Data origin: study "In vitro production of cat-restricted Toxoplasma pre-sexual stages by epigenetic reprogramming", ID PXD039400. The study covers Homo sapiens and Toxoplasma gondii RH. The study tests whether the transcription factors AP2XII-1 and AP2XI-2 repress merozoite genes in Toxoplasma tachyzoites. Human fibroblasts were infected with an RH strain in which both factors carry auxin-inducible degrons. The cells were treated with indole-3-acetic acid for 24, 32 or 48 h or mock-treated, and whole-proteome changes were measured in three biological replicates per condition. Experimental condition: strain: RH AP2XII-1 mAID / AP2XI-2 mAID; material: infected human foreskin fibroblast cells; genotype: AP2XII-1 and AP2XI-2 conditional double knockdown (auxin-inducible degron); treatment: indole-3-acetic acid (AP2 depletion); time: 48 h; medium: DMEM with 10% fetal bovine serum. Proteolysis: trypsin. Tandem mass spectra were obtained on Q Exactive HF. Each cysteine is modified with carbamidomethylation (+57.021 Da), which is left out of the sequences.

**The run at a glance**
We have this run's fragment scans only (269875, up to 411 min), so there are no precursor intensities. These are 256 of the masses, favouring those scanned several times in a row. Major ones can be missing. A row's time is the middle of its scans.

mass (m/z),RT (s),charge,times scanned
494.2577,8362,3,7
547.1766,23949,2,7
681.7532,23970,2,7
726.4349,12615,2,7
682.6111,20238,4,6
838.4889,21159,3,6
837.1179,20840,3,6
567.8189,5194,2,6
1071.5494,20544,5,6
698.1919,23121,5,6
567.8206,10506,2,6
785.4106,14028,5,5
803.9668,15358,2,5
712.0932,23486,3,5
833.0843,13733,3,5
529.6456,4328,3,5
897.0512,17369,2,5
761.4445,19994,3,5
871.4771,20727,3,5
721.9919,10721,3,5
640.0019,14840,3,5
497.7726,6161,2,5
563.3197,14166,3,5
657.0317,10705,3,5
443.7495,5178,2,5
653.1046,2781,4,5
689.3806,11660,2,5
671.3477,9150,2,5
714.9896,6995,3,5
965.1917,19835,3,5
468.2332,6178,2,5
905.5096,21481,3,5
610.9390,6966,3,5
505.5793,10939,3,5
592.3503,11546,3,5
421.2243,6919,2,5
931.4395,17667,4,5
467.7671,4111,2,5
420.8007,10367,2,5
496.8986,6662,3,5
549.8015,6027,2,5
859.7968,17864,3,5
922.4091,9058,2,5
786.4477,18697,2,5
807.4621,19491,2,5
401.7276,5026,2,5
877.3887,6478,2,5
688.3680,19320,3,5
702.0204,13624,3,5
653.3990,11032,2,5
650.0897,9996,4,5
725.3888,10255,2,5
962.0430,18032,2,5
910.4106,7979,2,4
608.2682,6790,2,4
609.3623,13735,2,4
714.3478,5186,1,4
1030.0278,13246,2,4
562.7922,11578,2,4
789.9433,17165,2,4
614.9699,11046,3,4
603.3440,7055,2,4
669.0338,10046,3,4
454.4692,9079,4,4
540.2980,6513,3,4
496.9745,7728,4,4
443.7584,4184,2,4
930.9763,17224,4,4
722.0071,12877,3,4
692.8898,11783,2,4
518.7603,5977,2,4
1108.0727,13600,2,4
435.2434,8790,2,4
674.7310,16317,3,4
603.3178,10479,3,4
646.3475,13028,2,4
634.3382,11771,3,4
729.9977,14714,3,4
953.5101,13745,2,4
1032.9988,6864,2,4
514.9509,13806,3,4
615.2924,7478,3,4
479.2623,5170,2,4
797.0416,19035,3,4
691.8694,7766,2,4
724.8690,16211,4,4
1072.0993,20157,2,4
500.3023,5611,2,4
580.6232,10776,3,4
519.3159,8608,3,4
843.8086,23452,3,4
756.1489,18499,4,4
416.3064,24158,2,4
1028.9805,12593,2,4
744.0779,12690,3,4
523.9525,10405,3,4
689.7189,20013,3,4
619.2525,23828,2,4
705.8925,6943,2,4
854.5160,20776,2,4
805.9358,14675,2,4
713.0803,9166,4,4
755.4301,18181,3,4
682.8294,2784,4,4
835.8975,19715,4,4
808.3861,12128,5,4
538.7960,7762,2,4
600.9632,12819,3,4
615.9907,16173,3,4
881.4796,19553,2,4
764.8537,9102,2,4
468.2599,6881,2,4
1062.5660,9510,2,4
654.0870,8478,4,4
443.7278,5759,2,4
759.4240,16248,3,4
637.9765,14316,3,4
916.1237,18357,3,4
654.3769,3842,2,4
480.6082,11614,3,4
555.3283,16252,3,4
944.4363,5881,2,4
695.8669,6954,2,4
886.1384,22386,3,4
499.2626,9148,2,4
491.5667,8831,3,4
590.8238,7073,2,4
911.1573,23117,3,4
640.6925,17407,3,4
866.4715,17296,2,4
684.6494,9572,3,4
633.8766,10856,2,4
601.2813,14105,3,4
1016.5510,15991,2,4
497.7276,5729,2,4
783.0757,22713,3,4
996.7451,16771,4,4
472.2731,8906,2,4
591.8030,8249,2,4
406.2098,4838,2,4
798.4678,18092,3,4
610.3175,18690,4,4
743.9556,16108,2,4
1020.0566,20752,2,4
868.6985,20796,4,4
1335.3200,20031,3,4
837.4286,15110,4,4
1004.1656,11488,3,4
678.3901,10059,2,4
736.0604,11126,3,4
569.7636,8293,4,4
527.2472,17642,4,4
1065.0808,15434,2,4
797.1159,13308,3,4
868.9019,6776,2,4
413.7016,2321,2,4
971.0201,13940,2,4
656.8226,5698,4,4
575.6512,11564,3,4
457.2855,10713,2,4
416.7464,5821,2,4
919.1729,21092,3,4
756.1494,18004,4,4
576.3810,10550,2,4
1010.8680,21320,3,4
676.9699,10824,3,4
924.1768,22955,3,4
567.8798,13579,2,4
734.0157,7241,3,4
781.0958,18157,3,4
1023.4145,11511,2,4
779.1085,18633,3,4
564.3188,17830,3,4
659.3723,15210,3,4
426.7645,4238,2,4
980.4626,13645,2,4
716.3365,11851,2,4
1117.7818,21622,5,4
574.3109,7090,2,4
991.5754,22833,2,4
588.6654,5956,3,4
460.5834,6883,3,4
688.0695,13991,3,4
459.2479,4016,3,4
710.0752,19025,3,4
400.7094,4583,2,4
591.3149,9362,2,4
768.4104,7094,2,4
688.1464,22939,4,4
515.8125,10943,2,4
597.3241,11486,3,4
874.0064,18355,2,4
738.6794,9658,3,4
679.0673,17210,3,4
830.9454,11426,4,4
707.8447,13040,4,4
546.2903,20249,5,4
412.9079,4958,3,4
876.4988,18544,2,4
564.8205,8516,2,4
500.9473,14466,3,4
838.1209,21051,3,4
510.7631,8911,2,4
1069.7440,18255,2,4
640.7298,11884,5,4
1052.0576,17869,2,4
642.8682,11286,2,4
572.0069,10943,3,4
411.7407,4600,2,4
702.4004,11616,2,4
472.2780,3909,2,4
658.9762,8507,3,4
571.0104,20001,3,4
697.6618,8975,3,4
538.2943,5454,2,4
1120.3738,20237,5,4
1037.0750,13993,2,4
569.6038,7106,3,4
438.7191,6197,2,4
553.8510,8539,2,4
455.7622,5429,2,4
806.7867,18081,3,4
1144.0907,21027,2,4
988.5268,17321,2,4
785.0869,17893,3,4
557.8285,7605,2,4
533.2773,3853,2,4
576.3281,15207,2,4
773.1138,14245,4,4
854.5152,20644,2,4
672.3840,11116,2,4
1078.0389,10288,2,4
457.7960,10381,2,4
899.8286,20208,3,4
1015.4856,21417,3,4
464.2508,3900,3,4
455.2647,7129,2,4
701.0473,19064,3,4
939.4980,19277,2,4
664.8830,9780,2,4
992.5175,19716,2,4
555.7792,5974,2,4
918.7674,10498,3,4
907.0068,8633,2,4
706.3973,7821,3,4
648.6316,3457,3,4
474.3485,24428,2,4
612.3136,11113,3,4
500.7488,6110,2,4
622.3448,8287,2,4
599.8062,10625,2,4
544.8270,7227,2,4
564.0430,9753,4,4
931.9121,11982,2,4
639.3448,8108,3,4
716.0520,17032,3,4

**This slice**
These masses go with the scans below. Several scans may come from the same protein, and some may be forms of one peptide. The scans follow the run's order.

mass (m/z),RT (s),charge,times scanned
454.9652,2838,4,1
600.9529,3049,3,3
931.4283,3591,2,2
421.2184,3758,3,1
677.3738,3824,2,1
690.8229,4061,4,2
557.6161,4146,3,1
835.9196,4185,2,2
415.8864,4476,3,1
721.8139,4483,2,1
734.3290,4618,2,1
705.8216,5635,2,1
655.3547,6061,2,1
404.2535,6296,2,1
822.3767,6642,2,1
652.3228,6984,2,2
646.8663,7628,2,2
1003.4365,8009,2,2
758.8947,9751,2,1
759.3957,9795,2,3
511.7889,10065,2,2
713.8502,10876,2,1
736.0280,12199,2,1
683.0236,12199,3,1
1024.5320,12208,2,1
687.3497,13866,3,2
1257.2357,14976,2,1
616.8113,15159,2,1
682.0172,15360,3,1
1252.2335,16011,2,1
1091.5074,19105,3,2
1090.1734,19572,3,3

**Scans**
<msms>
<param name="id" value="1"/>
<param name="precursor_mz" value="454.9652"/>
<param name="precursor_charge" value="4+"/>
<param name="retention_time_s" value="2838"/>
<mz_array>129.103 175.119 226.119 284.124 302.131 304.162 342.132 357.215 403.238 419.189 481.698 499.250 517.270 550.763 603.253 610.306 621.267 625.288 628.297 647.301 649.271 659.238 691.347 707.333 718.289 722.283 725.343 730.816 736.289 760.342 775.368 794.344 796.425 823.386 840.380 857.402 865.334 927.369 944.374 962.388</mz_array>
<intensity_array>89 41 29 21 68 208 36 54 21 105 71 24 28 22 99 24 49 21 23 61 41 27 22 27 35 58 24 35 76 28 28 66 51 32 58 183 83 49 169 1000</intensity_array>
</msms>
Fragment annotation:
y1: 175.119
int(PDA): 284.124
y4-H2O 2+: 302.131
y2: 304.162
int(PED): 342.132
b3: 357.215
y3: 419.189
y7 2+: 481.698
int(PDASK): 499.250
y4-H2O: 603.253
y4: 621.267
y12 2+: 730.816
y5: 736.289
y6: 865.334
y7-H2O: 944.374
y7: 962.388
Best hit: IKDPDASKPEDW[Oxidation]DER
How sure: highly likely
Alternative assignments: none found

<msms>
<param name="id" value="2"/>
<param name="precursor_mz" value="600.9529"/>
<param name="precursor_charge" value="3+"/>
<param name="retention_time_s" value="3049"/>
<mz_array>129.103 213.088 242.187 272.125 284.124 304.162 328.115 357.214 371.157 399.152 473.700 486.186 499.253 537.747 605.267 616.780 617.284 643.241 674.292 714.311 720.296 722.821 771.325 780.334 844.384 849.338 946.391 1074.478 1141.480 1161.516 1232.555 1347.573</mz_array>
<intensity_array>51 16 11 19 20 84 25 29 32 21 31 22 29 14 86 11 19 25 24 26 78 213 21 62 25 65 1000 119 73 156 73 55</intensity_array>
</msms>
Compared with scan 1, this peptide measures about 15.99 Da lighter. Shared peaks include scan 1's b3 and y2. Shifted by that mass, divided by the ion's charge: scan 1's y4 to 605.267, y5 to 720.296, y6 to 849.338, y7 to 946.391, y7 2+ to 473.700.
Fragment annotation:
int(DP): 213.088
b2: 242.187
int(PDA): 284.124
y2: 304.162
int(DPD): 328.115
b3: 357.214
int(PDAS): 371.157
int(DPDA): 399.152
y7 2+: 473.700
int(PDASK): 499.253
y8 2+: 537.747
y4: 605.267
y10 2+: 616.780
int(PEDWD): 643.241
y11 2+: 674.292
y12-NH3 2+: 714.311
y5: 720.296
y12 2+: 722.821
y13-H2O 2+: 771.325
y13 2+: 780.334
y14 2+: 844.384
y6: 849.338
y7: 946.391
y8: 1074.478
y9: 1161.516
y10: 1232.555
y11: 1347.573
Best hit: IKDPDASKPEDWDER
How sure: almost certain
Alternative assignments: none found

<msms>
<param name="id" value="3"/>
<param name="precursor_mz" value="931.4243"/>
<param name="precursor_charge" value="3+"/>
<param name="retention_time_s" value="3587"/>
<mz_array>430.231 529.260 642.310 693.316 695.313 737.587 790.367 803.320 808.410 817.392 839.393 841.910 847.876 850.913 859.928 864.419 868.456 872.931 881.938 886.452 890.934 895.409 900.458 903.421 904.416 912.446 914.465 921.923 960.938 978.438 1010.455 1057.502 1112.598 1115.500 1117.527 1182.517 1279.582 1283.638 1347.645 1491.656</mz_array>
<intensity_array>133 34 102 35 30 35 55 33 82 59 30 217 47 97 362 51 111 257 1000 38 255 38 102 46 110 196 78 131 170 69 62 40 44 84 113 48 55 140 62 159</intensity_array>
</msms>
Fragment annotation:
y4: 430.231
y6: 642.310
y13 2+: 790.367
y14 2+: 847.876
y16 2+: 960.938
b19-H2O 2+: 1115.500
Best hit: IDDPTDSKPEDW[Dioxidation]DKPEHIPDPDAK
How sure: less likely
Alternative assignments: none found

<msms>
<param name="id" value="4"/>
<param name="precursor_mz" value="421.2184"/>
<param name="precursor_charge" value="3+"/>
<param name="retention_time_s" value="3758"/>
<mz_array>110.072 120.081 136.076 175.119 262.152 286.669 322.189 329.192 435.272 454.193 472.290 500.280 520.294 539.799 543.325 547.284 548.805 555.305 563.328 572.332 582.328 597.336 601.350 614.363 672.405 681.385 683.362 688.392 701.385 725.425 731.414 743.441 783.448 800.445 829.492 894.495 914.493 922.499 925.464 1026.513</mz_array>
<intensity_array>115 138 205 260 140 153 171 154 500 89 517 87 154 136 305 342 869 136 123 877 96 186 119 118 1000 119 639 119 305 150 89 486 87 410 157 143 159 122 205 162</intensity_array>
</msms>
Fragment annotation:
immonium H: 110.072
immonium F: 120.081
y1: 175.119
y4 2+: 286.669
y2: 322.189
y3: 435.272
y9-H2O 2+: 548.805
y4-NH3: 555.305
y4: 572.332
y6: 800.445
y7: 914.493
Best hit: M[Oxidation]VTNEVHIFR
How sure: almost certain
Alternative assignments: none found

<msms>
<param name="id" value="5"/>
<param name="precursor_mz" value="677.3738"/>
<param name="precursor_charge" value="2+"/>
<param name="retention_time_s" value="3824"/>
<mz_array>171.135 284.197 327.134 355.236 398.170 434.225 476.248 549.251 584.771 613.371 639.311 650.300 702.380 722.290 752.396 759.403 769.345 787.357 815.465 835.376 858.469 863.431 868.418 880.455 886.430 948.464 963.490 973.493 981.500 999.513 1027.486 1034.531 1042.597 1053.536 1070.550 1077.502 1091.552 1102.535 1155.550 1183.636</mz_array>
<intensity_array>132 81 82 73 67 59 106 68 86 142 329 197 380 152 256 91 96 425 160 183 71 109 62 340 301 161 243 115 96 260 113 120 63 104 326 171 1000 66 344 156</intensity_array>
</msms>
Fragment annotation:
b3: 284.197
b4: 355.236
y4: 434.225
y5: 549.251
y6: 650.300
y7-H2O: 769.345
y7: 787.357
y8-H2O: 868.418
y8: 886.430
y9-H2O: 981.500
y9: 999.513
y10: 1070.550
y11: 1183.636
Best hit: AVLALVHTDASEK
How sure: almost certain
Alternative assignments: none found
Further peaks fit a co-eluting peptide: VVGAM[Oxidation]QLYSVDR (2+, m/z 677.35): y4 476.248, y5 639.311, y6 752.396, y7 880.455, y8 1027.486, y10 1155.550

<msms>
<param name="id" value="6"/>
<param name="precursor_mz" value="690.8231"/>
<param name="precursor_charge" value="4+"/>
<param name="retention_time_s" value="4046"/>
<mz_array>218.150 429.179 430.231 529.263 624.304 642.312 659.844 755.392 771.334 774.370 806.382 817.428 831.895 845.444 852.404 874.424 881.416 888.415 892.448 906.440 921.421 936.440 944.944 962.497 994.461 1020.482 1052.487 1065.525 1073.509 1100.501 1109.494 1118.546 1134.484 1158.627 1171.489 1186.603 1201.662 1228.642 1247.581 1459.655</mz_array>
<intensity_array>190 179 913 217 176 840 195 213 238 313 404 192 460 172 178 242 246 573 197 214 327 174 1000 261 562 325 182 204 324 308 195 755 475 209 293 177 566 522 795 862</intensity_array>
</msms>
Fragment annotation:
y2: 218.150
y4: 430.231
int(PTDSK): 529.263
y6-H2O: 624.304
y6: 642.312
y7: 755.392
int(PEDWDK): 771.334
y13 2+: 774.370
y21 3+: 806.382
y14 2+: 831.895
y8: 892.448
y16-NH3 2+: 936.440
y16 2+: 944.944
y10: 1118.546
y11-H2O: 1228.642
Best hit: IDDPTDSKPEDWDKPEHIPDPDAK
How sure: highly likely
Alternative assignments: none found

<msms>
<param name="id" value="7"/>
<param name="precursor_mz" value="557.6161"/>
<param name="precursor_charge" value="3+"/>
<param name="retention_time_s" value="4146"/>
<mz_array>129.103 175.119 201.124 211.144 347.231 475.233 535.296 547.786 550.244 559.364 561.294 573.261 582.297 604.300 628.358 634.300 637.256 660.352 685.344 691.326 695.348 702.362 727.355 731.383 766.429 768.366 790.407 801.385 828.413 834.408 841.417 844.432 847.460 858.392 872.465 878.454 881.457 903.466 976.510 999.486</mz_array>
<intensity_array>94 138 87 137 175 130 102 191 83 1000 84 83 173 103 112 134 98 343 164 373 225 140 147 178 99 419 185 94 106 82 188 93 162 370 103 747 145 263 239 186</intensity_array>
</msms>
Fragment annotation:
y1-H2O: 129.103
b11-NH3 2+: 582.297
y5: 604.300
y12-H2O 2+: 685.344
y6: 691.326
b7: 768.366
y7: 790.407
b8: 881.457
y8: 903.466
Best hit: DAPNRVDIVSLDDNK
How sure: highly likely
Alternative assignments: none found

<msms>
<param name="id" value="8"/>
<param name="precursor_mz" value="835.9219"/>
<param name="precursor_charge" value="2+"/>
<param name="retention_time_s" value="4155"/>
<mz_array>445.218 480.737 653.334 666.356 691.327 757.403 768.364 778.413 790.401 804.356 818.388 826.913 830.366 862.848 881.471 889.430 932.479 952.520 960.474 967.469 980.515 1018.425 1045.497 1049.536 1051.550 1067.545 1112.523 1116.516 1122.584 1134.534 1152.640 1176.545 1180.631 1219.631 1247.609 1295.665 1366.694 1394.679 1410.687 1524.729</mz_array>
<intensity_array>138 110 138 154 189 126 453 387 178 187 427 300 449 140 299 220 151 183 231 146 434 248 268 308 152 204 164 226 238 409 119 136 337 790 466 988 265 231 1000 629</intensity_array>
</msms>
Same neutral mass as scan 7, at another charge and at about the same time. Recurring here: scan 7's b7, y6 and y7.
Fragment annotation:
b6: 653.334
y6: 691.327
b7: 768.364
y14 2+: 778.413
y7: 790.401
parent-H2O 2+: 826.913
a9: 952.520
b9: 980.515
b10-H2O: 1049.536
b10: 1067.545
a11: 1152.640
b11: 1180.631
b12: 1295.665
b13: 1410.687
b14: 1524.729
Best hit: DAPNRVDIVSLDDNK
How sure: almost certain
Alternative assignments: none found

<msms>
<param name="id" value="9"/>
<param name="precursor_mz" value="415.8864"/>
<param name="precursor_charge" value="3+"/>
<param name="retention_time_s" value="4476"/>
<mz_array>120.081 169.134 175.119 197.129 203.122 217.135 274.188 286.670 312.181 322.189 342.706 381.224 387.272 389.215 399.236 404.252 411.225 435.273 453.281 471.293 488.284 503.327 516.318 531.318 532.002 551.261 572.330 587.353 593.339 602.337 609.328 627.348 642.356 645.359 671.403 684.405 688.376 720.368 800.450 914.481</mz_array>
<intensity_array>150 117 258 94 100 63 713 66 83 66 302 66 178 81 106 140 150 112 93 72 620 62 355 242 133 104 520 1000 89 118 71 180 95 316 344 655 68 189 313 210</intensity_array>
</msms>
Compared with scan 4, this peptide measures about 16.00 Da lighter. The peaks in common include that scan's y1, y2, y3, y4, y4 2+, y6 and y7.
Fragment annotation:
immonium F: 120.081
y1: 175.119
a2: 203.122
y4 2+: 286.670
y2: 322.189
y3: 435.273
y4: 572.330
y5: 671.403
y6: 800.450
y7: 914.481
Best hit: MVTNEVHIFR
How sure: almost certain
Alternative assignments: none found
Further peaks fit a co-eluting peptide: KQITMEELVR (3+, m/z 416.23): y2 274.188, y3 387.272, b4 471.293, y4 516.318, b5 602.337, y5 645.359

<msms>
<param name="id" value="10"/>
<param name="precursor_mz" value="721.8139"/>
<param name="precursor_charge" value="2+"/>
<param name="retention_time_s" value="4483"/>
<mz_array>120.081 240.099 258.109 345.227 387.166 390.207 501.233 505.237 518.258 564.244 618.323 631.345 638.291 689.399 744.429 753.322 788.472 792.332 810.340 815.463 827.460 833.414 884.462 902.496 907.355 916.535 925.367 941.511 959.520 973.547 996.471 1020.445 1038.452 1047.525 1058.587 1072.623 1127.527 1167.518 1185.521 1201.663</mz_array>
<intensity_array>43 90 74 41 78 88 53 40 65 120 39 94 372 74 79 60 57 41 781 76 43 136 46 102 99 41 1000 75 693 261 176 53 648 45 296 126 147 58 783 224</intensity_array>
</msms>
Fragment annotation:
immonium F: 120.081
b2-H2O: 240.099
b2: 258.109
b3-H2O: 387.166
b4-NH3: 501.233
b4: 518.258
y4-NH3: 564.244
y5: 638.291
y6: 753.322
y7-H2O: 792.332
y7: 810.340
y8-H2O: 907.355
y8: 925.367
y9-H2O: 1020.445
y9: 1038.452
y10-H2O: 1167.518
y10: 1185.521
Best hit: EQFLDGDGW[Dioxidation]TSR
How sure: highly likely
Alternative assignments: none found

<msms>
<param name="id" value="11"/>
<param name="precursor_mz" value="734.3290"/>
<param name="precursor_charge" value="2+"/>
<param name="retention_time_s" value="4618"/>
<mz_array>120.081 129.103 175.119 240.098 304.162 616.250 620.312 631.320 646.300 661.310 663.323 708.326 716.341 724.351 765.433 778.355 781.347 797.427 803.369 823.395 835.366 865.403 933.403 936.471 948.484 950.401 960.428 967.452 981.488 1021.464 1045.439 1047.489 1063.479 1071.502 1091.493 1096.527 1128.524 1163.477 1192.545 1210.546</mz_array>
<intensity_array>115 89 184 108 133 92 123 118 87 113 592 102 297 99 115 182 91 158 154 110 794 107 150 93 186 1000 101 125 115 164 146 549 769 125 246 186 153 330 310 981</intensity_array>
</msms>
Fragment annotation: no assignments
Best hit: none found

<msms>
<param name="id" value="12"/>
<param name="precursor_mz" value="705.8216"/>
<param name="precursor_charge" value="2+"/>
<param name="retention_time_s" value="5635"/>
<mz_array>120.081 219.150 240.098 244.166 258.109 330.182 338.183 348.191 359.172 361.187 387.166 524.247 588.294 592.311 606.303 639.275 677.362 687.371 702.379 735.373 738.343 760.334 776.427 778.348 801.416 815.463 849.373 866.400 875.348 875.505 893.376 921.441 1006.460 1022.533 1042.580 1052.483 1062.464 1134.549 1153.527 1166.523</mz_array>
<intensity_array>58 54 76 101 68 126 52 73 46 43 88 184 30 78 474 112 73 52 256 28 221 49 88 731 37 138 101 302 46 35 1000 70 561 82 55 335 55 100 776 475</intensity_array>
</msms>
Relative to scan 10, this peptide measures about 31.98 Da lighter. The peaks in common include that scan's b2. Moved by the same mass: scan 10's y5 to 606.303, y7 to 778.348, y8 to 893.376, y9 to 1006.460, y10 to 1153.527.
Fragment annotation:
immonium F: 120.081
b2-H2O: 240.098
b2: 258.109
b3-H2O: 387.166
y5-H2O: 588.294
y5: 606.303
y7-H2O: 760.334
y7: 778.348
y8: 893.376
y9: 1006.460
y10: 1153.527
Best hit: EQFLDGDGWTSR
How sure: highly likely
Alternative assignments: none found

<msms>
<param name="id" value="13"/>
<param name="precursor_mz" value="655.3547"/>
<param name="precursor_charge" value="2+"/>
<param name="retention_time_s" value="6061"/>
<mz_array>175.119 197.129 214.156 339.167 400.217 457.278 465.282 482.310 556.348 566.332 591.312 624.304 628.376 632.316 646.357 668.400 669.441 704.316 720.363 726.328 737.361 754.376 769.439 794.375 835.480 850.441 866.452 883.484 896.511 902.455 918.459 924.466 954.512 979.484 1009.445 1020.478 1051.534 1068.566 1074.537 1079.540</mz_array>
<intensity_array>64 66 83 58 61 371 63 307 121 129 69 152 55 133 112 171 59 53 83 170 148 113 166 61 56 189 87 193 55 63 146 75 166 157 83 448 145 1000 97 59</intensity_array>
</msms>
Fragment annotation:
y1: 175.119
a2: 214.156
b3-NH3: 339.167
y4-NH3: 465.282
y4: 482.310
b6-H2O: 624.304
parent-H2O 2+: 646.357
y5: 668.400
y6: 769.439
y7-NH3: 866.452
y7: 883.484
y8: 954.512
y9-NH3: 1051.534
y9: 1068.566
Best hit: QINANTWPPLR
How sure: almost certain
Alternative assignments: none found

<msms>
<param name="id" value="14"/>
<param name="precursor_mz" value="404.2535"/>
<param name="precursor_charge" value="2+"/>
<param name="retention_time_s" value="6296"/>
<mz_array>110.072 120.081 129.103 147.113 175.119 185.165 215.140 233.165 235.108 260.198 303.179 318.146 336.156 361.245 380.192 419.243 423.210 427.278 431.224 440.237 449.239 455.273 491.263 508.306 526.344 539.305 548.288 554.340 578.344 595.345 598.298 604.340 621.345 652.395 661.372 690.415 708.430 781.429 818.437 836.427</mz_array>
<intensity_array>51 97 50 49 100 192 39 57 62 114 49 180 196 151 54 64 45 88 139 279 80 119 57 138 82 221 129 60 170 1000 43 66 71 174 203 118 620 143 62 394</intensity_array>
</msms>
Fragment annotation:
immonium F: 120.081
y1-H2O: 129.103
y1: 147.113
a2: 185.165
int(TL): 215.140
int(SF): 235.108
y2: 260.198
int(SFT-H2O): 318.146
int(SFT): 336.156
y3: 361.245
int(LSFT): 449.239
y5: 595.345
y6-H2O: 690.415
y6: 708.430
Best hit: VLSFTLK
How sure: almost certain
Alternative assignments: none found

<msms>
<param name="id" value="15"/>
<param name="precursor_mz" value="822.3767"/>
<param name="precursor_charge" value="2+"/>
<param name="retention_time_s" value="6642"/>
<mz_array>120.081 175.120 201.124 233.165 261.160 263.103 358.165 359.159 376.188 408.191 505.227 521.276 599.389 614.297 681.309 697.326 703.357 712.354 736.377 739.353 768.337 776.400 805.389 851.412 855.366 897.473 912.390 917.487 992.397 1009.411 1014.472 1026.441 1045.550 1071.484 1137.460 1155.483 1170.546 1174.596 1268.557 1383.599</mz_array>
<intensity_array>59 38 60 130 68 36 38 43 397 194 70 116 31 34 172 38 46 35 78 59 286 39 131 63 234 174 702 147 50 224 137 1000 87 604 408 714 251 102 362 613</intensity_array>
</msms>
Fragment annotation:
immonium F: 120.081
a2: 233.165
b2: 261.160
int(FD): 263.103
b3: 376.188
y3: 408.191
int(FDLE): 505.227
y4: 521.276
y5: 681.309
y6: 768.337
y7: 855.366
y8: 912.390
y9-NH3: 1009.411
y9: 1026.441
y10-H2O: 1137.460
y10: 1155.483
y11: 1268.557
y12: 1383.599
Best hit: LFDLENGSSCLCTK
How sure: almost certain
Alternative assignments: none found

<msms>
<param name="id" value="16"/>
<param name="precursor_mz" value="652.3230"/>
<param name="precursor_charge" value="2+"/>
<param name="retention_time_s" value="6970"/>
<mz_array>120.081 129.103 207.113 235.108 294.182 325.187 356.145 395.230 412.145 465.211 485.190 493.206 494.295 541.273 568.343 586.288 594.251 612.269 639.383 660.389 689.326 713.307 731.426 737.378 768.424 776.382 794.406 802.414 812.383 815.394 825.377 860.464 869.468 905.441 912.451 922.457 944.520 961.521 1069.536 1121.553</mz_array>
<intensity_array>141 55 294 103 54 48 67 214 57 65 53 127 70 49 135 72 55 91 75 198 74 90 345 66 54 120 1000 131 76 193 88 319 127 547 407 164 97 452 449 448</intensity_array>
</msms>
Fragment annotation:
immonium F: 120.081
y1-H2O: 129.103
a2: 207.113
b2: 235.108
y2: 294.182
y3: 395.230
b4-NH3: 493.206
y4: 494.295
y6: 737.378
y7-H2O: 776.382
y7: 794.406
y8-NH3: 905.441
y8: 922.457
y9: 1069.536
Best hit: SFFQGNEVTFK
How sure: almost certain
Alternative assignments: none found
Further peaks fit a co-eluting peptide: AQKPEEELDPTQYFEK (3+, m/z 651.32): y4 586.288, b7 812.383, y6 815.394, y7 912.451

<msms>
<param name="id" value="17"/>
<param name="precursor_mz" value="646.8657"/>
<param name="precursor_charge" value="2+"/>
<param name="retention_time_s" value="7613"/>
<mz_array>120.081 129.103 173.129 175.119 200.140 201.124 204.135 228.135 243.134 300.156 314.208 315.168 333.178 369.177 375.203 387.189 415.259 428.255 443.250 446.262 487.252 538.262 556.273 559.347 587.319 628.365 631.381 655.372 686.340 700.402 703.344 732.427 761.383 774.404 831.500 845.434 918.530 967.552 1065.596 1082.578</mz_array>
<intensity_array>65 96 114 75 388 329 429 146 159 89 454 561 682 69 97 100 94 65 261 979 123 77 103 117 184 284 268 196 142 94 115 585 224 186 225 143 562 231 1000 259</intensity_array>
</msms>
Fragment annotation:
immonium F: 120.081
y1-H2O: 129.103
a2: 200.140
b2: 228.135
b3: 375.203
y7: 631.381
y8: 732.427
y9: 831.500
y10: 918.530
y11: 1065.596
Best hit: NIFSVTGASAVVK
How sure: highly likely
Alternative assignments: none found

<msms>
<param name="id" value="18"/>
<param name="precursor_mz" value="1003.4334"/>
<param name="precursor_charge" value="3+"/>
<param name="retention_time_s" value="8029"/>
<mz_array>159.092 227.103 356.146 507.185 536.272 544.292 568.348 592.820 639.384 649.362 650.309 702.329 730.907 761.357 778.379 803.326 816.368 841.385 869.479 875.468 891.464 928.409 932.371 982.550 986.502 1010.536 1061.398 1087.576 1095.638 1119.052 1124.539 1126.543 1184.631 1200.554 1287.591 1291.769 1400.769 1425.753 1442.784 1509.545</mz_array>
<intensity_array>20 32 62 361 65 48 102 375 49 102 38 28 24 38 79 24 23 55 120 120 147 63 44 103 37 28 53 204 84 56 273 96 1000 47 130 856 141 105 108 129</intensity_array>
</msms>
Fragment annotation:
immonium W: 159.092
b4-NH3 2+: 227.103
y4: 536.272
y9 2+: 544.292
y10 2+: 592.820
y5: 650.309
y6-NH3: 761.357
y6: 778.379
b6: 803.326
y7: 891.464
b7: 932.371
b8: 1061.398
y9: 1087.576
y10: 1184.631
b12: 1509.545
Best hit: KPEDW[Dioxidation]DEEM[Oxidation]DGEWEPPVIQNPEYK
How sure: less likely
Alternative assignments: none found

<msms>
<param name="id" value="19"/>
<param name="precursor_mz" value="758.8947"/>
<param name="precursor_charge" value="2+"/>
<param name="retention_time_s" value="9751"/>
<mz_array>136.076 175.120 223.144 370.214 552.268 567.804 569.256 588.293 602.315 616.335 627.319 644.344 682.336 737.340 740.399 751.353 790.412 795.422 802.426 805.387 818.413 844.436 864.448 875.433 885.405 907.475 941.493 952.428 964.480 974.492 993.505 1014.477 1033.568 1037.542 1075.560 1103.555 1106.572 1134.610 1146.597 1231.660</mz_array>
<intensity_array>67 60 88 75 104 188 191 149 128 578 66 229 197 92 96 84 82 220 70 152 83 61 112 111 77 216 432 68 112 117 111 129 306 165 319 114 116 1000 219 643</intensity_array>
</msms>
Fragment annotation:
immonium Y: 136.076
y10 2+: 567.804
y5: 569.256
y11 2+: 616.335
y6: 682.336
y7: 795.422
y9: 1037.542
y10: 1134.610
y11: 1231.660
Best hit: GPMPPEILLYDGSK
How sure: highly likely
Alternative assignments: none found

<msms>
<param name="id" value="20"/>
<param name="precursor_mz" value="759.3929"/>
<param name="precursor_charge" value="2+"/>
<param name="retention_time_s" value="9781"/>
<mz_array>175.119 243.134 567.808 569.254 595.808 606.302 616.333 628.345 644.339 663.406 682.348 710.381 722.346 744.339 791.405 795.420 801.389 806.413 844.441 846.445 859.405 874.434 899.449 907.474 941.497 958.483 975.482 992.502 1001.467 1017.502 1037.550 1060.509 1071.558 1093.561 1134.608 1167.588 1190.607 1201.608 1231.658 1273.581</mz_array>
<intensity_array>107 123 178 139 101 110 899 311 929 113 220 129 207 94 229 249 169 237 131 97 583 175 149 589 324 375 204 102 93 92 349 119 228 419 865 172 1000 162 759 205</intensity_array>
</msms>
Fragment annotation:
y10 2+: 567.808
y5: 569.254
y11 2+: 616.333
int(PPEILL): 663.406
y6: 682.348
b7: 722.346
y7: 795.420
y9: 1037.550
b10-H2O: 1093.561
y10: 1134.608
y11: 1231.658
Best hit: GPMPPEILLYDGSK picked at isotope +1
How sure: highly likely
Alternative assignments: none found

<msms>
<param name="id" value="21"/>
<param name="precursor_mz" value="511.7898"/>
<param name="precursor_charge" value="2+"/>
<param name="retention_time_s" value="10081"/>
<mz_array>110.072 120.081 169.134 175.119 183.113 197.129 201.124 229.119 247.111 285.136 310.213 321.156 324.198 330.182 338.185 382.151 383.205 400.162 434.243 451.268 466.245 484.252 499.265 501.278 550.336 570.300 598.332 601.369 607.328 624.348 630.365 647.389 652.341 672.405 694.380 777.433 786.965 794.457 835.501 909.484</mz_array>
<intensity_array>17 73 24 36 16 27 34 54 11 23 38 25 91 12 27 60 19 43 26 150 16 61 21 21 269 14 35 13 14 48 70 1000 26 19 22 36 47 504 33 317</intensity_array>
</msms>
Fragment annotation:
immonium F: 120.081
int(PV-CO): 169.134
y1: 175.119
int(PV): 197.129
a2: 201.124
b2: 229.119
int(PVL): 310.213
y2-NH3: 321.156
y5 2+: 324.198
y2: 338.185
y3-NH3: 434.243
y3: 451.268
y4: 550.336
y5-NH3: 630.365
y5: 647.389
y6-NH3: 777.433
y6: 794.457
y7: 909.484
Best hit: LDFPVLYR
How sure: almost certain
Alternative assignments: none found

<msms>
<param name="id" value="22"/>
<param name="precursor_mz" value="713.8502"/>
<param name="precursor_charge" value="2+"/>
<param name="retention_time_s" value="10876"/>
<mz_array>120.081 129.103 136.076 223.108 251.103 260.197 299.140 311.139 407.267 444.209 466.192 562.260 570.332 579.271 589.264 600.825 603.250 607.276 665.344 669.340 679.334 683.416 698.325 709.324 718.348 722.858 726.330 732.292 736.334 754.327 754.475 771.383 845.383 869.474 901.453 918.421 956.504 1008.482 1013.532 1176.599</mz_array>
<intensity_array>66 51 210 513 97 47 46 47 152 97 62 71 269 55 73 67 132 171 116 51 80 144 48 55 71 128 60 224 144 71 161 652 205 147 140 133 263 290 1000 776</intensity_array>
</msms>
Fragment annotation:
immonium F: 120.081
y1-H2O: 129.103
immonium Y: 136.076
a2: 223.108
b2: 251.103
y2: 260.197
int(YF): 311.139
y3: 407.267
y4: 570.332
y5: 683.416
y7: 869.474
y8: 956.504
y9: 1013.532
y10: 1176.599
Best hit: SYYGSDALYFLK
How sure: almost certain
Alternative assignments: none found

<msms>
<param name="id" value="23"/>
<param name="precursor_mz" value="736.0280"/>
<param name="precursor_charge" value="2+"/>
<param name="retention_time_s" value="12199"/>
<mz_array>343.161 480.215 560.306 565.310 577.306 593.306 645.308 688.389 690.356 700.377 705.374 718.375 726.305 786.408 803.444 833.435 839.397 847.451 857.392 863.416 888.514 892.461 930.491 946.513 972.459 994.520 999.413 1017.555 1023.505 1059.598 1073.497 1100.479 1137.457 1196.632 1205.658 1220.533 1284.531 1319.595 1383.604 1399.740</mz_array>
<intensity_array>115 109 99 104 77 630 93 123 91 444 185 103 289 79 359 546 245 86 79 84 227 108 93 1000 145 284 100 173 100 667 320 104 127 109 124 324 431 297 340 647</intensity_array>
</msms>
Fragment annotation: no assignments
Best hit: not identified
Part of the spectrum fits: HLDNLPLPGDIESLKDQLGK (3+, m/z 734.73): y5 560.306, b5 593.306, b6 690.356, b7 803.444, y8 888.514, y9 1017.555, y13 1399.740

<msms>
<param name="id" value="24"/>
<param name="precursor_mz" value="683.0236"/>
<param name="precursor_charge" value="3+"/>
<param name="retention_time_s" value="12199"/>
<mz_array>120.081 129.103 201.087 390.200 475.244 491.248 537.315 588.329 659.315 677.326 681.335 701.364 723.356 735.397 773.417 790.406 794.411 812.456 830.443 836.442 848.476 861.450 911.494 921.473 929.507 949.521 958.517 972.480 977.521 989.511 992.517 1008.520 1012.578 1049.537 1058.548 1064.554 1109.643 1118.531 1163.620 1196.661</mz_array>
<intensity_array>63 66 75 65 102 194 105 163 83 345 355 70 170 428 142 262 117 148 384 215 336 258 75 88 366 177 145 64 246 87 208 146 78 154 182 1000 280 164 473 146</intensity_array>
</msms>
Fragment annotation:
immonium F: 120.081
y1-H2O: 129.103
y4: 390.200
y5: 491.248
y6-H2O: 659.315
y6: 677.326
b7: 773.417
y7: 790.406
b8: 830.443
y8: 861.450
b9-H2O: 911.494
b9: 929.507
y9-NH3: 972.480
y9: 989.511
b10: 1058.548
y10: 1118.531
Best hit: KPVATFEGVEQALWTADGK
How sure: almost certain
Alternative assignments: none found
Further peaks fit a co-eluting peptide: CVMSNFNFGPTLGTGSFGR (3+, m/z 683.65): y7 681.335, y8 794.411, y10 992.517, y11 1049.537

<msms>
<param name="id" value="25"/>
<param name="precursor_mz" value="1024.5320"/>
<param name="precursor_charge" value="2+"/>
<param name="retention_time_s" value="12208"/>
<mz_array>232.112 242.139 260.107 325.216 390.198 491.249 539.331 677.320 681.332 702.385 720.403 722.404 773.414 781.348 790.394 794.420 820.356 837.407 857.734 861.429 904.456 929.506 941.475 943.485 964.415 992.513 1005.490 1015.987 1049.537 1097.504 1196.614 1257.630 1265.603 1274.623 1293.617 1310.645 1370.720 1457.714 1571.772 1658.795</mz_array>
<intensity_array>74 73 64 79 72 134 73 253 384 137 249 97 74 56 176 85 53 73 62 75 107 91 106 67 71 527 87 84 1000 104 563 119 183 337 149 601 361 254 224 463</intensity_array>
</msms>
Fragment annotation:
b3: 325.216
y4: 390.198
y5: 491.249
y6: 677.320
b7: 773.414
y7: 790.394
y8: 861.429
b9: 929.506
b12: 1257.630
y12: 1274.623
b13: 1370.720
Best hit: KPVATFEGVEQALWTADGK picked at isotope +1
How sure: highly likely
Alternative assignments: none found

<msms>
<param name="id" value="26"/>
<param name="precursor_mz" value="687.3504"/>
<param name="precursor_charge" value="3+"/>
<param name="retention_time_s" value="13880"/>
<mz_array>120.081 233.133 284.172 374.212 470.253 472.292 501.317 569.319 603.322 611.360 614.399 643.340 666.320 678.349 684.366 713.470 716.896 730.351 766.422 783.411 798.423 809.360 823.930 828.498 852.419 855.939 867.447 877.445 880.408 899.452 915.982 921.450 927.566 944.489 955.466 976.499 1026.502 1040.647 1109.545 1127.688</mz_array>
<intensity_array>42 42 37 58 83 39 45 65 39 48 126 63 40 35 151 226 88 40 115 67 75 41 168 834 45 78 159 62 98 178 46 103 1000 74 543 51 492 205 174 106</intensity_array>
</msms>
Fragment annotation:
immonium F: 120.081
a2: 233.133
y2: 284.172
b3: 374.212
y3: 470.253
y4: 569.319
b6: 603.322
y6: 783.411
b9: 921.450
y8: 955.466
y9: 1026.502
Best hit: M[Oxidation]LLTAGFGNLAGDVDVWHK
How sure: almost certain
Alternative assignments: none found
Further peaks fit a co-eluting peptide: ASSSLVDVINVLR (2+, m/z 686.89): y4 501.317, y5 614.399, y6 713.470, y7 828.498, y8 927.566, y9 1040.647

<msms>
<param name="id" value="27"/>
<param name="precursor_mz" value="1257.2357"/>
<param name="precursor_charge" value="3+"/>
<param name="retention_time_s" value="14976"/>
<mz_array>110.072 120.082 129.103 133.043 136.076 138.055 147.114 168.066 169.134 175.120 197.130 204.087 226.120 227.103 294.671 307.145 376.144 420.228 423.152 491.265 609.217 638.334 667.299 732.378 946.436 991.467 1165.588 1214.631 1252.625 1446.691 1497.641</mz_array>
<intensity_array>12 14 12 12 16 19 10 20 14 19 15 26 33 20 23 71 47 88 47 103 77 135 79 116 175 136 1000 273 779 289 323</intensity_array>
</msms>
Fragment annotation:
immonium H: 110.072
immonium F: 120.082
y1-H2O: 129.103
immonium C(cam): 133.043
immonium Y: 136.076
y1: 147.114
y2: 307.145
y3: 420.228
int(DGSY): 423.152
y4: 491.265
b6: 609.217
y5: 638.334
y10: 1165.588
y11: 1252.625
Best hit: ADGSYDCQLM[Oxidation]PAEEGPIHDVQWSPSTLEFALCK picked at isotope +2
How sure: more likely than not
Alternative assignments: none found

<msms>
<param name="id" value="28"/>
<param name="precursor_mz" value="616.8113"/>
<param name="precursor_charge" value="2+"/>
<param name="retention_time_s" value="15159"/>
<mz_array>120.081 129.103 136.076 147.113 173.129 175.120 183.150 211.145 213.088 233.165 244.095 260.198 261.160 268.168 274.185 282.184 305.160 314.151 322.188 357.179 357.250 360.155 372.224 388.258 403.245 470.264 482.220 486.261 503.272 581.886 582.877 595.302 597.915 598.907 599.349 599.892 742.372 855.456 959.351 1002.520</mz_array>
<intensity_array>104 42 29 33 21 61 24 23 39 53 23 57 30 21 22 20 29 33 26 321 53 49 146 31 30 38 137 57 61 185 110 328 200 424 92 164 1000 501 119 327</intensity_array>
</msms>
Fragment annotation:
immonium F: 120.081
y1: 175.120
b2-H2O: 213.088
int(FL-CO): 233.165
int(FL): 261.160
y2-NH3: 305.160
y2: 322.188
b3-H2O: 360.155
y3: 482.220
y4: 595.302
y5: 742.372
y6: 855.456
y7: 1002.520
Best hit: ETFLFICFR
How sure: almost certain
Alternative assignments: none found

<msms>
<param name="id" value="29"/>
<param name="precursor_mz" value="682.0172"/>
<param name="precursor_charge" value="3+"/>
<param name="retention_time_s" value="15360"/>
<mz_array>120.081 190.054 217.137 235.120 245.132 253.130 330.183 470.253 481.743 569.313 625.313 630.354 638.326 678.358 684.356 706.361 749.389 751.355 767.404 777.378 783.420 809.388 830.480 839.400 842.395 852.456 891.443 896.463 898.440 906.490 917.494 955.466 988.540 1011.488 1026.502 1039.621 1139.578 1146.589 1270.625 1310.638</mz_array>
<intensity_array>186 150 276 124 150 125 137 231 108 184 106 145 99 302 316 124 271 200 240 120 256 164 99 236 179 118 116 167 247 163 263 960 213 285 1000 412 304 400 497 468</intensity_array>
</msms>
Against scan 26, this peptide measures about 16.00 Da lighter. Shared peaks include that scan's y3, y4, y6, y8 and y9.
Fragment annotation:
immonium F: 120.081
a2: 217.137
b2: 245.132
y3: 470.253
y4: 569.313
y5: 684.356
y6: 783.420
y17-H2O 2+: 891.443
y7: 898.440
y8: 955.466
y9: 1026.502
y10: 1139.578
b12: 1146.589
y12: 1310.638
Best hit: MLLTAGFGNLAGDVDVWHK
How sure: almost certain
Alternative assignments: none found

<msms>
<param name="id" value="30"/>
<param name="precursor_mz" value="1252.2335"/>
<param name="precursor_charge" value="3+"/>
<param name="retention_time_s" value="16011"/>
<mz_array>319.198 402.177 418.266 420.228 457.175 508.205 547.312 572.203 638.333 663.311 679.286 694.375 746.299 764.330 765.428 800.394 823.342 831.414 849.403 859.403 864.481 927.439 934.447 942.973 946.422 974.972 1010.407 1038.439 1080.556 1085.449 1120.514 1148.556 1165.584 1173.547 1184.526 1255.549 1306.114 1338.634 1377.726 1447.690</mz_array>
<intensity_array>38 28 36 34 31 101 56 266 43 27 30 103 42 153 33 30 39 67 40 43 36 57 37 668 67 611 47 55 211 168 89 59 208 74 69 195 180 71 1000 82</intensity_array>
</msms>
Fragment annotation:
y3: 420.228
y5: 638.333
b9: 1010.407
y10-NH3: 1148.556
y10: 1165.584
y23 2+: 1306.114
Best hit: ADGSYDCQLMPAEEGPIHDVQWSPSTLEFALCK picked at isotope +3
How sure: about even
Alternative assignments: none found

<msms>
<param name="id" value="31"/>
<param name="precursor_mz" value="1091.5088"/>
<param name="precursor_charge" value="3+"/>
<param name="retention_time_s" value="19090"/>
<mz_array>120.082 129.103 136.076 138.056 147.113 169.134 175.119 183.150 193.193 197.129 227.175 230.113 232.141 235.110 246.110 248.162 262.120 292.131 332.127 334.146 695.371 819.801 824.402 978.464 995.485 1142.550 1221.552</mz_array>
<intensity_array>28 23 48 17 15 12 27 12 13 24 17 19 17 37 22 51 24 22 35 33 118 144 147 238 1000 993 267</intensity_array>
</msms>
Fragment annotation:
immonium F: 120.082
y1-H2O: 129.103
immonium Y: 136.076
y1: 147.113
int(LI): 227.175
int(AY): 235.110
b3: 246.110
y2: 248.162
int(NF): 262.120
int(TW[Trp->Kynurenin]): 292.131
y6: 695.371
y7: 824.402
b9-NH3: 978.464
b9: 995.485
y10: 1142.550
Best hit: SGTIFDNFLITNDEAYAEEFGNETW[Trp->Kynurenin]GVTK
How sure: less likely
Alternative assignments: none found

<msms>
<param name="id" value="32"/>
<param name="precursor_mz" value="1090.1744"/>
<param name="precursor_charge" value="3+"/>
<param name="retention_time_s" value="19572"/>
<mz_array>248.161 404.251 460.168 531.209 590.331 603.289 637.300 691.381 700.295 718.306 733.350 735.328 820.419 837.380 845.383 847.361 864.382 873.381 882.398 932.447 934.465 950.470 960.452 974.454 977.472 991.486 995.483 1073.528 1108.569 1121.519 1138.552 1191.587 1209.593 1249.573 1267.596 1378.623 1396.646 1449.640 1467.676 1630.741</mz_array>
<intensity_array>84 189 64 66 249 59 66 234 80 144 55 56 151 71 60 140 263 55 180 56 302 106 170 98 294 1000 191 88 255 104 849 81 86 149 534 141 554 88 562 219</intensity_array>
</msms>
Fragment annotation:
y2: 248.161
y4: 404.251
int(TNDE): 460.168
y5: 590.331
y6: 691.381
b7-NH3: 718.306
b7: 735.328
y7: 820.419
b8-H2O: 864.382
b8: 882.398
y8: 934.465
y9-NH3: 974.454
b9-H2O: 977.472
y9: 991.486
b9: 995.483
b10: 1108.569
y10-NH3: 1121.519
y10: 1138.552
y11: 1267.596
y12-H2O: 1378.623
y12: 1396.646
y13: 1467.676
y14: 1630.741
Best hit: SGTIFDNFLITNDEAYAEEFGNETWGVTK
How sure: almost certain
Alternative assignments: none found

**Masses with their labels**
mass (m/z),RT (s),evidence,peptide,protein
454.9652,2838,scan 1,IKDPDASKPEDW[Oxidation]DER,CALR
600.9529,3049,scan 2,IKDPDASKPEDWDER,CALR
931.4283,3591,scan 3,IDDPTDSKPEDW[Dioxidation]DKPEHIPDPDAK (only a guess),"CALR, if the peptide is right"
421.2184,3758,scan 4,M[Oxidation]VTNEVHIFR,Eukaryotic translation initiation factor 2A (A0A125YPC2)
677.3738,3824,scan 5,AVLALVHTDASEK,Eukaryotic translation initiation factor 2A (A0A125YPC2)
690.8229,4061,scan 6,IDDPTDSKPEDWDKPEHIPDPDAK,CALR
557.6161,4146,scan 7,DAPNRVDIVSLDDNK,Eukaryotic translation initiation factor 2A (A0A125YPC2)
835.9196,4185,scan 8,DAPNRVDIVSLDDNK,Eukaryotic translation initiation factor 2A (A0A125YPC2)
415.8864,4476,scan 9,MVTNEVHIFR,Eukaryotic translation initiation factor 2A (A0A125YPC2)
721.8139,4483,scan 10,EQFLDGDGW[Dioxidation]TSR,CALR
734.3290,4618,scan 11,unlabelled,-
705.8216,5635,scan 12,EQFLDGDGWTSR,CALR
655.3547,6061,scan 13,QINANTWPPLR,Eukaryotic translation initiation factor 2A (A0A125YPC2)
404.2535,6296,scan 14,VLSFTLK,Eukaryotic translation initiation factor 2A (A0A125YPC2)
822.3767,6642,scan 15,LFDLENGSSCLCTK,Eukaryotic translation initiation factor 2A (A0A125YPC2)
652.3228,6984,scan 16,SFFQGNEVTFK,Eukaryotic translation initiation factor 2A (A0A125YPC2)
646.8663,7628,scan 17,NIFSVTGASAVVK,Eukaryotic translation initiation factor 2A (A0A125YPC2)
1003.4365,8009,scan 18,KPEDW[Dioxidation]DEEM[Oxidation]DGEWEPPVIQNPEYK (only a guess),"CALR, if the peptide is right"
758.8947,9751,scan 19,GPMPPEILLYDGSK,Eukaryotic translation initiation factor 2A (A0A125YPC2)
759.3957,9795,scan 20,GPMPPEILLYDGSK picked at isotope +1,Eukaryotic translation initiation factor 2A (A0A125YPC2)
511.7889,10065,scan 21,LDFPVLYR,Eukaryotic translation initiation factor 2A (A0A125YPC2)
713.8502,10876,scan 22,SYYGSDALYFLK,Eukaryotic translation initiation factor 2A (A0A125YPC2)
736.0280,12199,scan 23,unlabelled,-
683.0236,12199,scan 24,KPVATFEGVEQALWTADGK,Eukaryotic translation initiation factor 2A (A0A125YPC2)
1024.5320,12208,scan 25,KPVATFEGVEQALWTADGK picked at isotope +1,Eukaryotic translation initiation factor 2A (A0A125YPC2)
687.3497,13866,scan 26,M[Oxidation]LLTAGFGNLAGDVDVWHK,Eukaryotic translation initiation factor 2A (A0A125YPC2)
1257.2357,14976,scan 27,ADGSYDCQLM[Oxidation]PAEEGPIHDVQWSPSTLEFALCK picked at isotope +2 (uncertain),"Eukaryotic translation initiation factor 2A (A0A125YPC2), if the peptide is right"
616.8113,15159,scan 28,ETFLFICFR,Eukaryotic translation initiation factor 2A (A0A125YPC2)
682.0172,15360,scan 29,MLLTAGFGNLAGDVDVWHK,Eukaryotic translation initiation factor 2A (A0A125YPC2)
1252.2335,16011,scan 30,ADGSYDCQLMPAEEGPIHDVQWSPSTLEFALCK picked at isotope +3 (uncertain),"Eukaryotic translation initiation factor 2A (A0A125YPC2), if the peptide is right"
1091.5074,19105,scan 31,SGTIFDNFLITNDEAYAEEFGNETW[Trp->Kynurenin]GVTK (only a guess),"CALR, if the peptide is right"
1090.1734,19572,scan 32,SGTIFDNFLITNDEAYAEEFGNETWGVTK,CALR

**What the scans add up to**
- Scans 1, 2, 6, 10, 12 and 32: 4 peptides of Calreticulin (CALR, P27797, Homo sapiens). These scans cover residues 25-36, 208-222, 225-248 and 323-351 of its 417 residues. Scans 3, 18 and 31 may belong here too.
- Scans 4, 5, 7, 8, 9, 13, 14, 15, 16, 17, 19, 20, 21, 22, 24, 25, 26, 28 and 29: 14 peptides of Eukaryotic translation initiation factor 2A (BN1205_075720, A0A125YPC2, Toxoplasma gondii). These scans cover residues 51-69, 77-104, 111-119, 139-156, 167-176, 246-270, 277-301, 335-348, 373-391 and 445-452 of its 594 residues. Scans 27 and 30 may belong here too.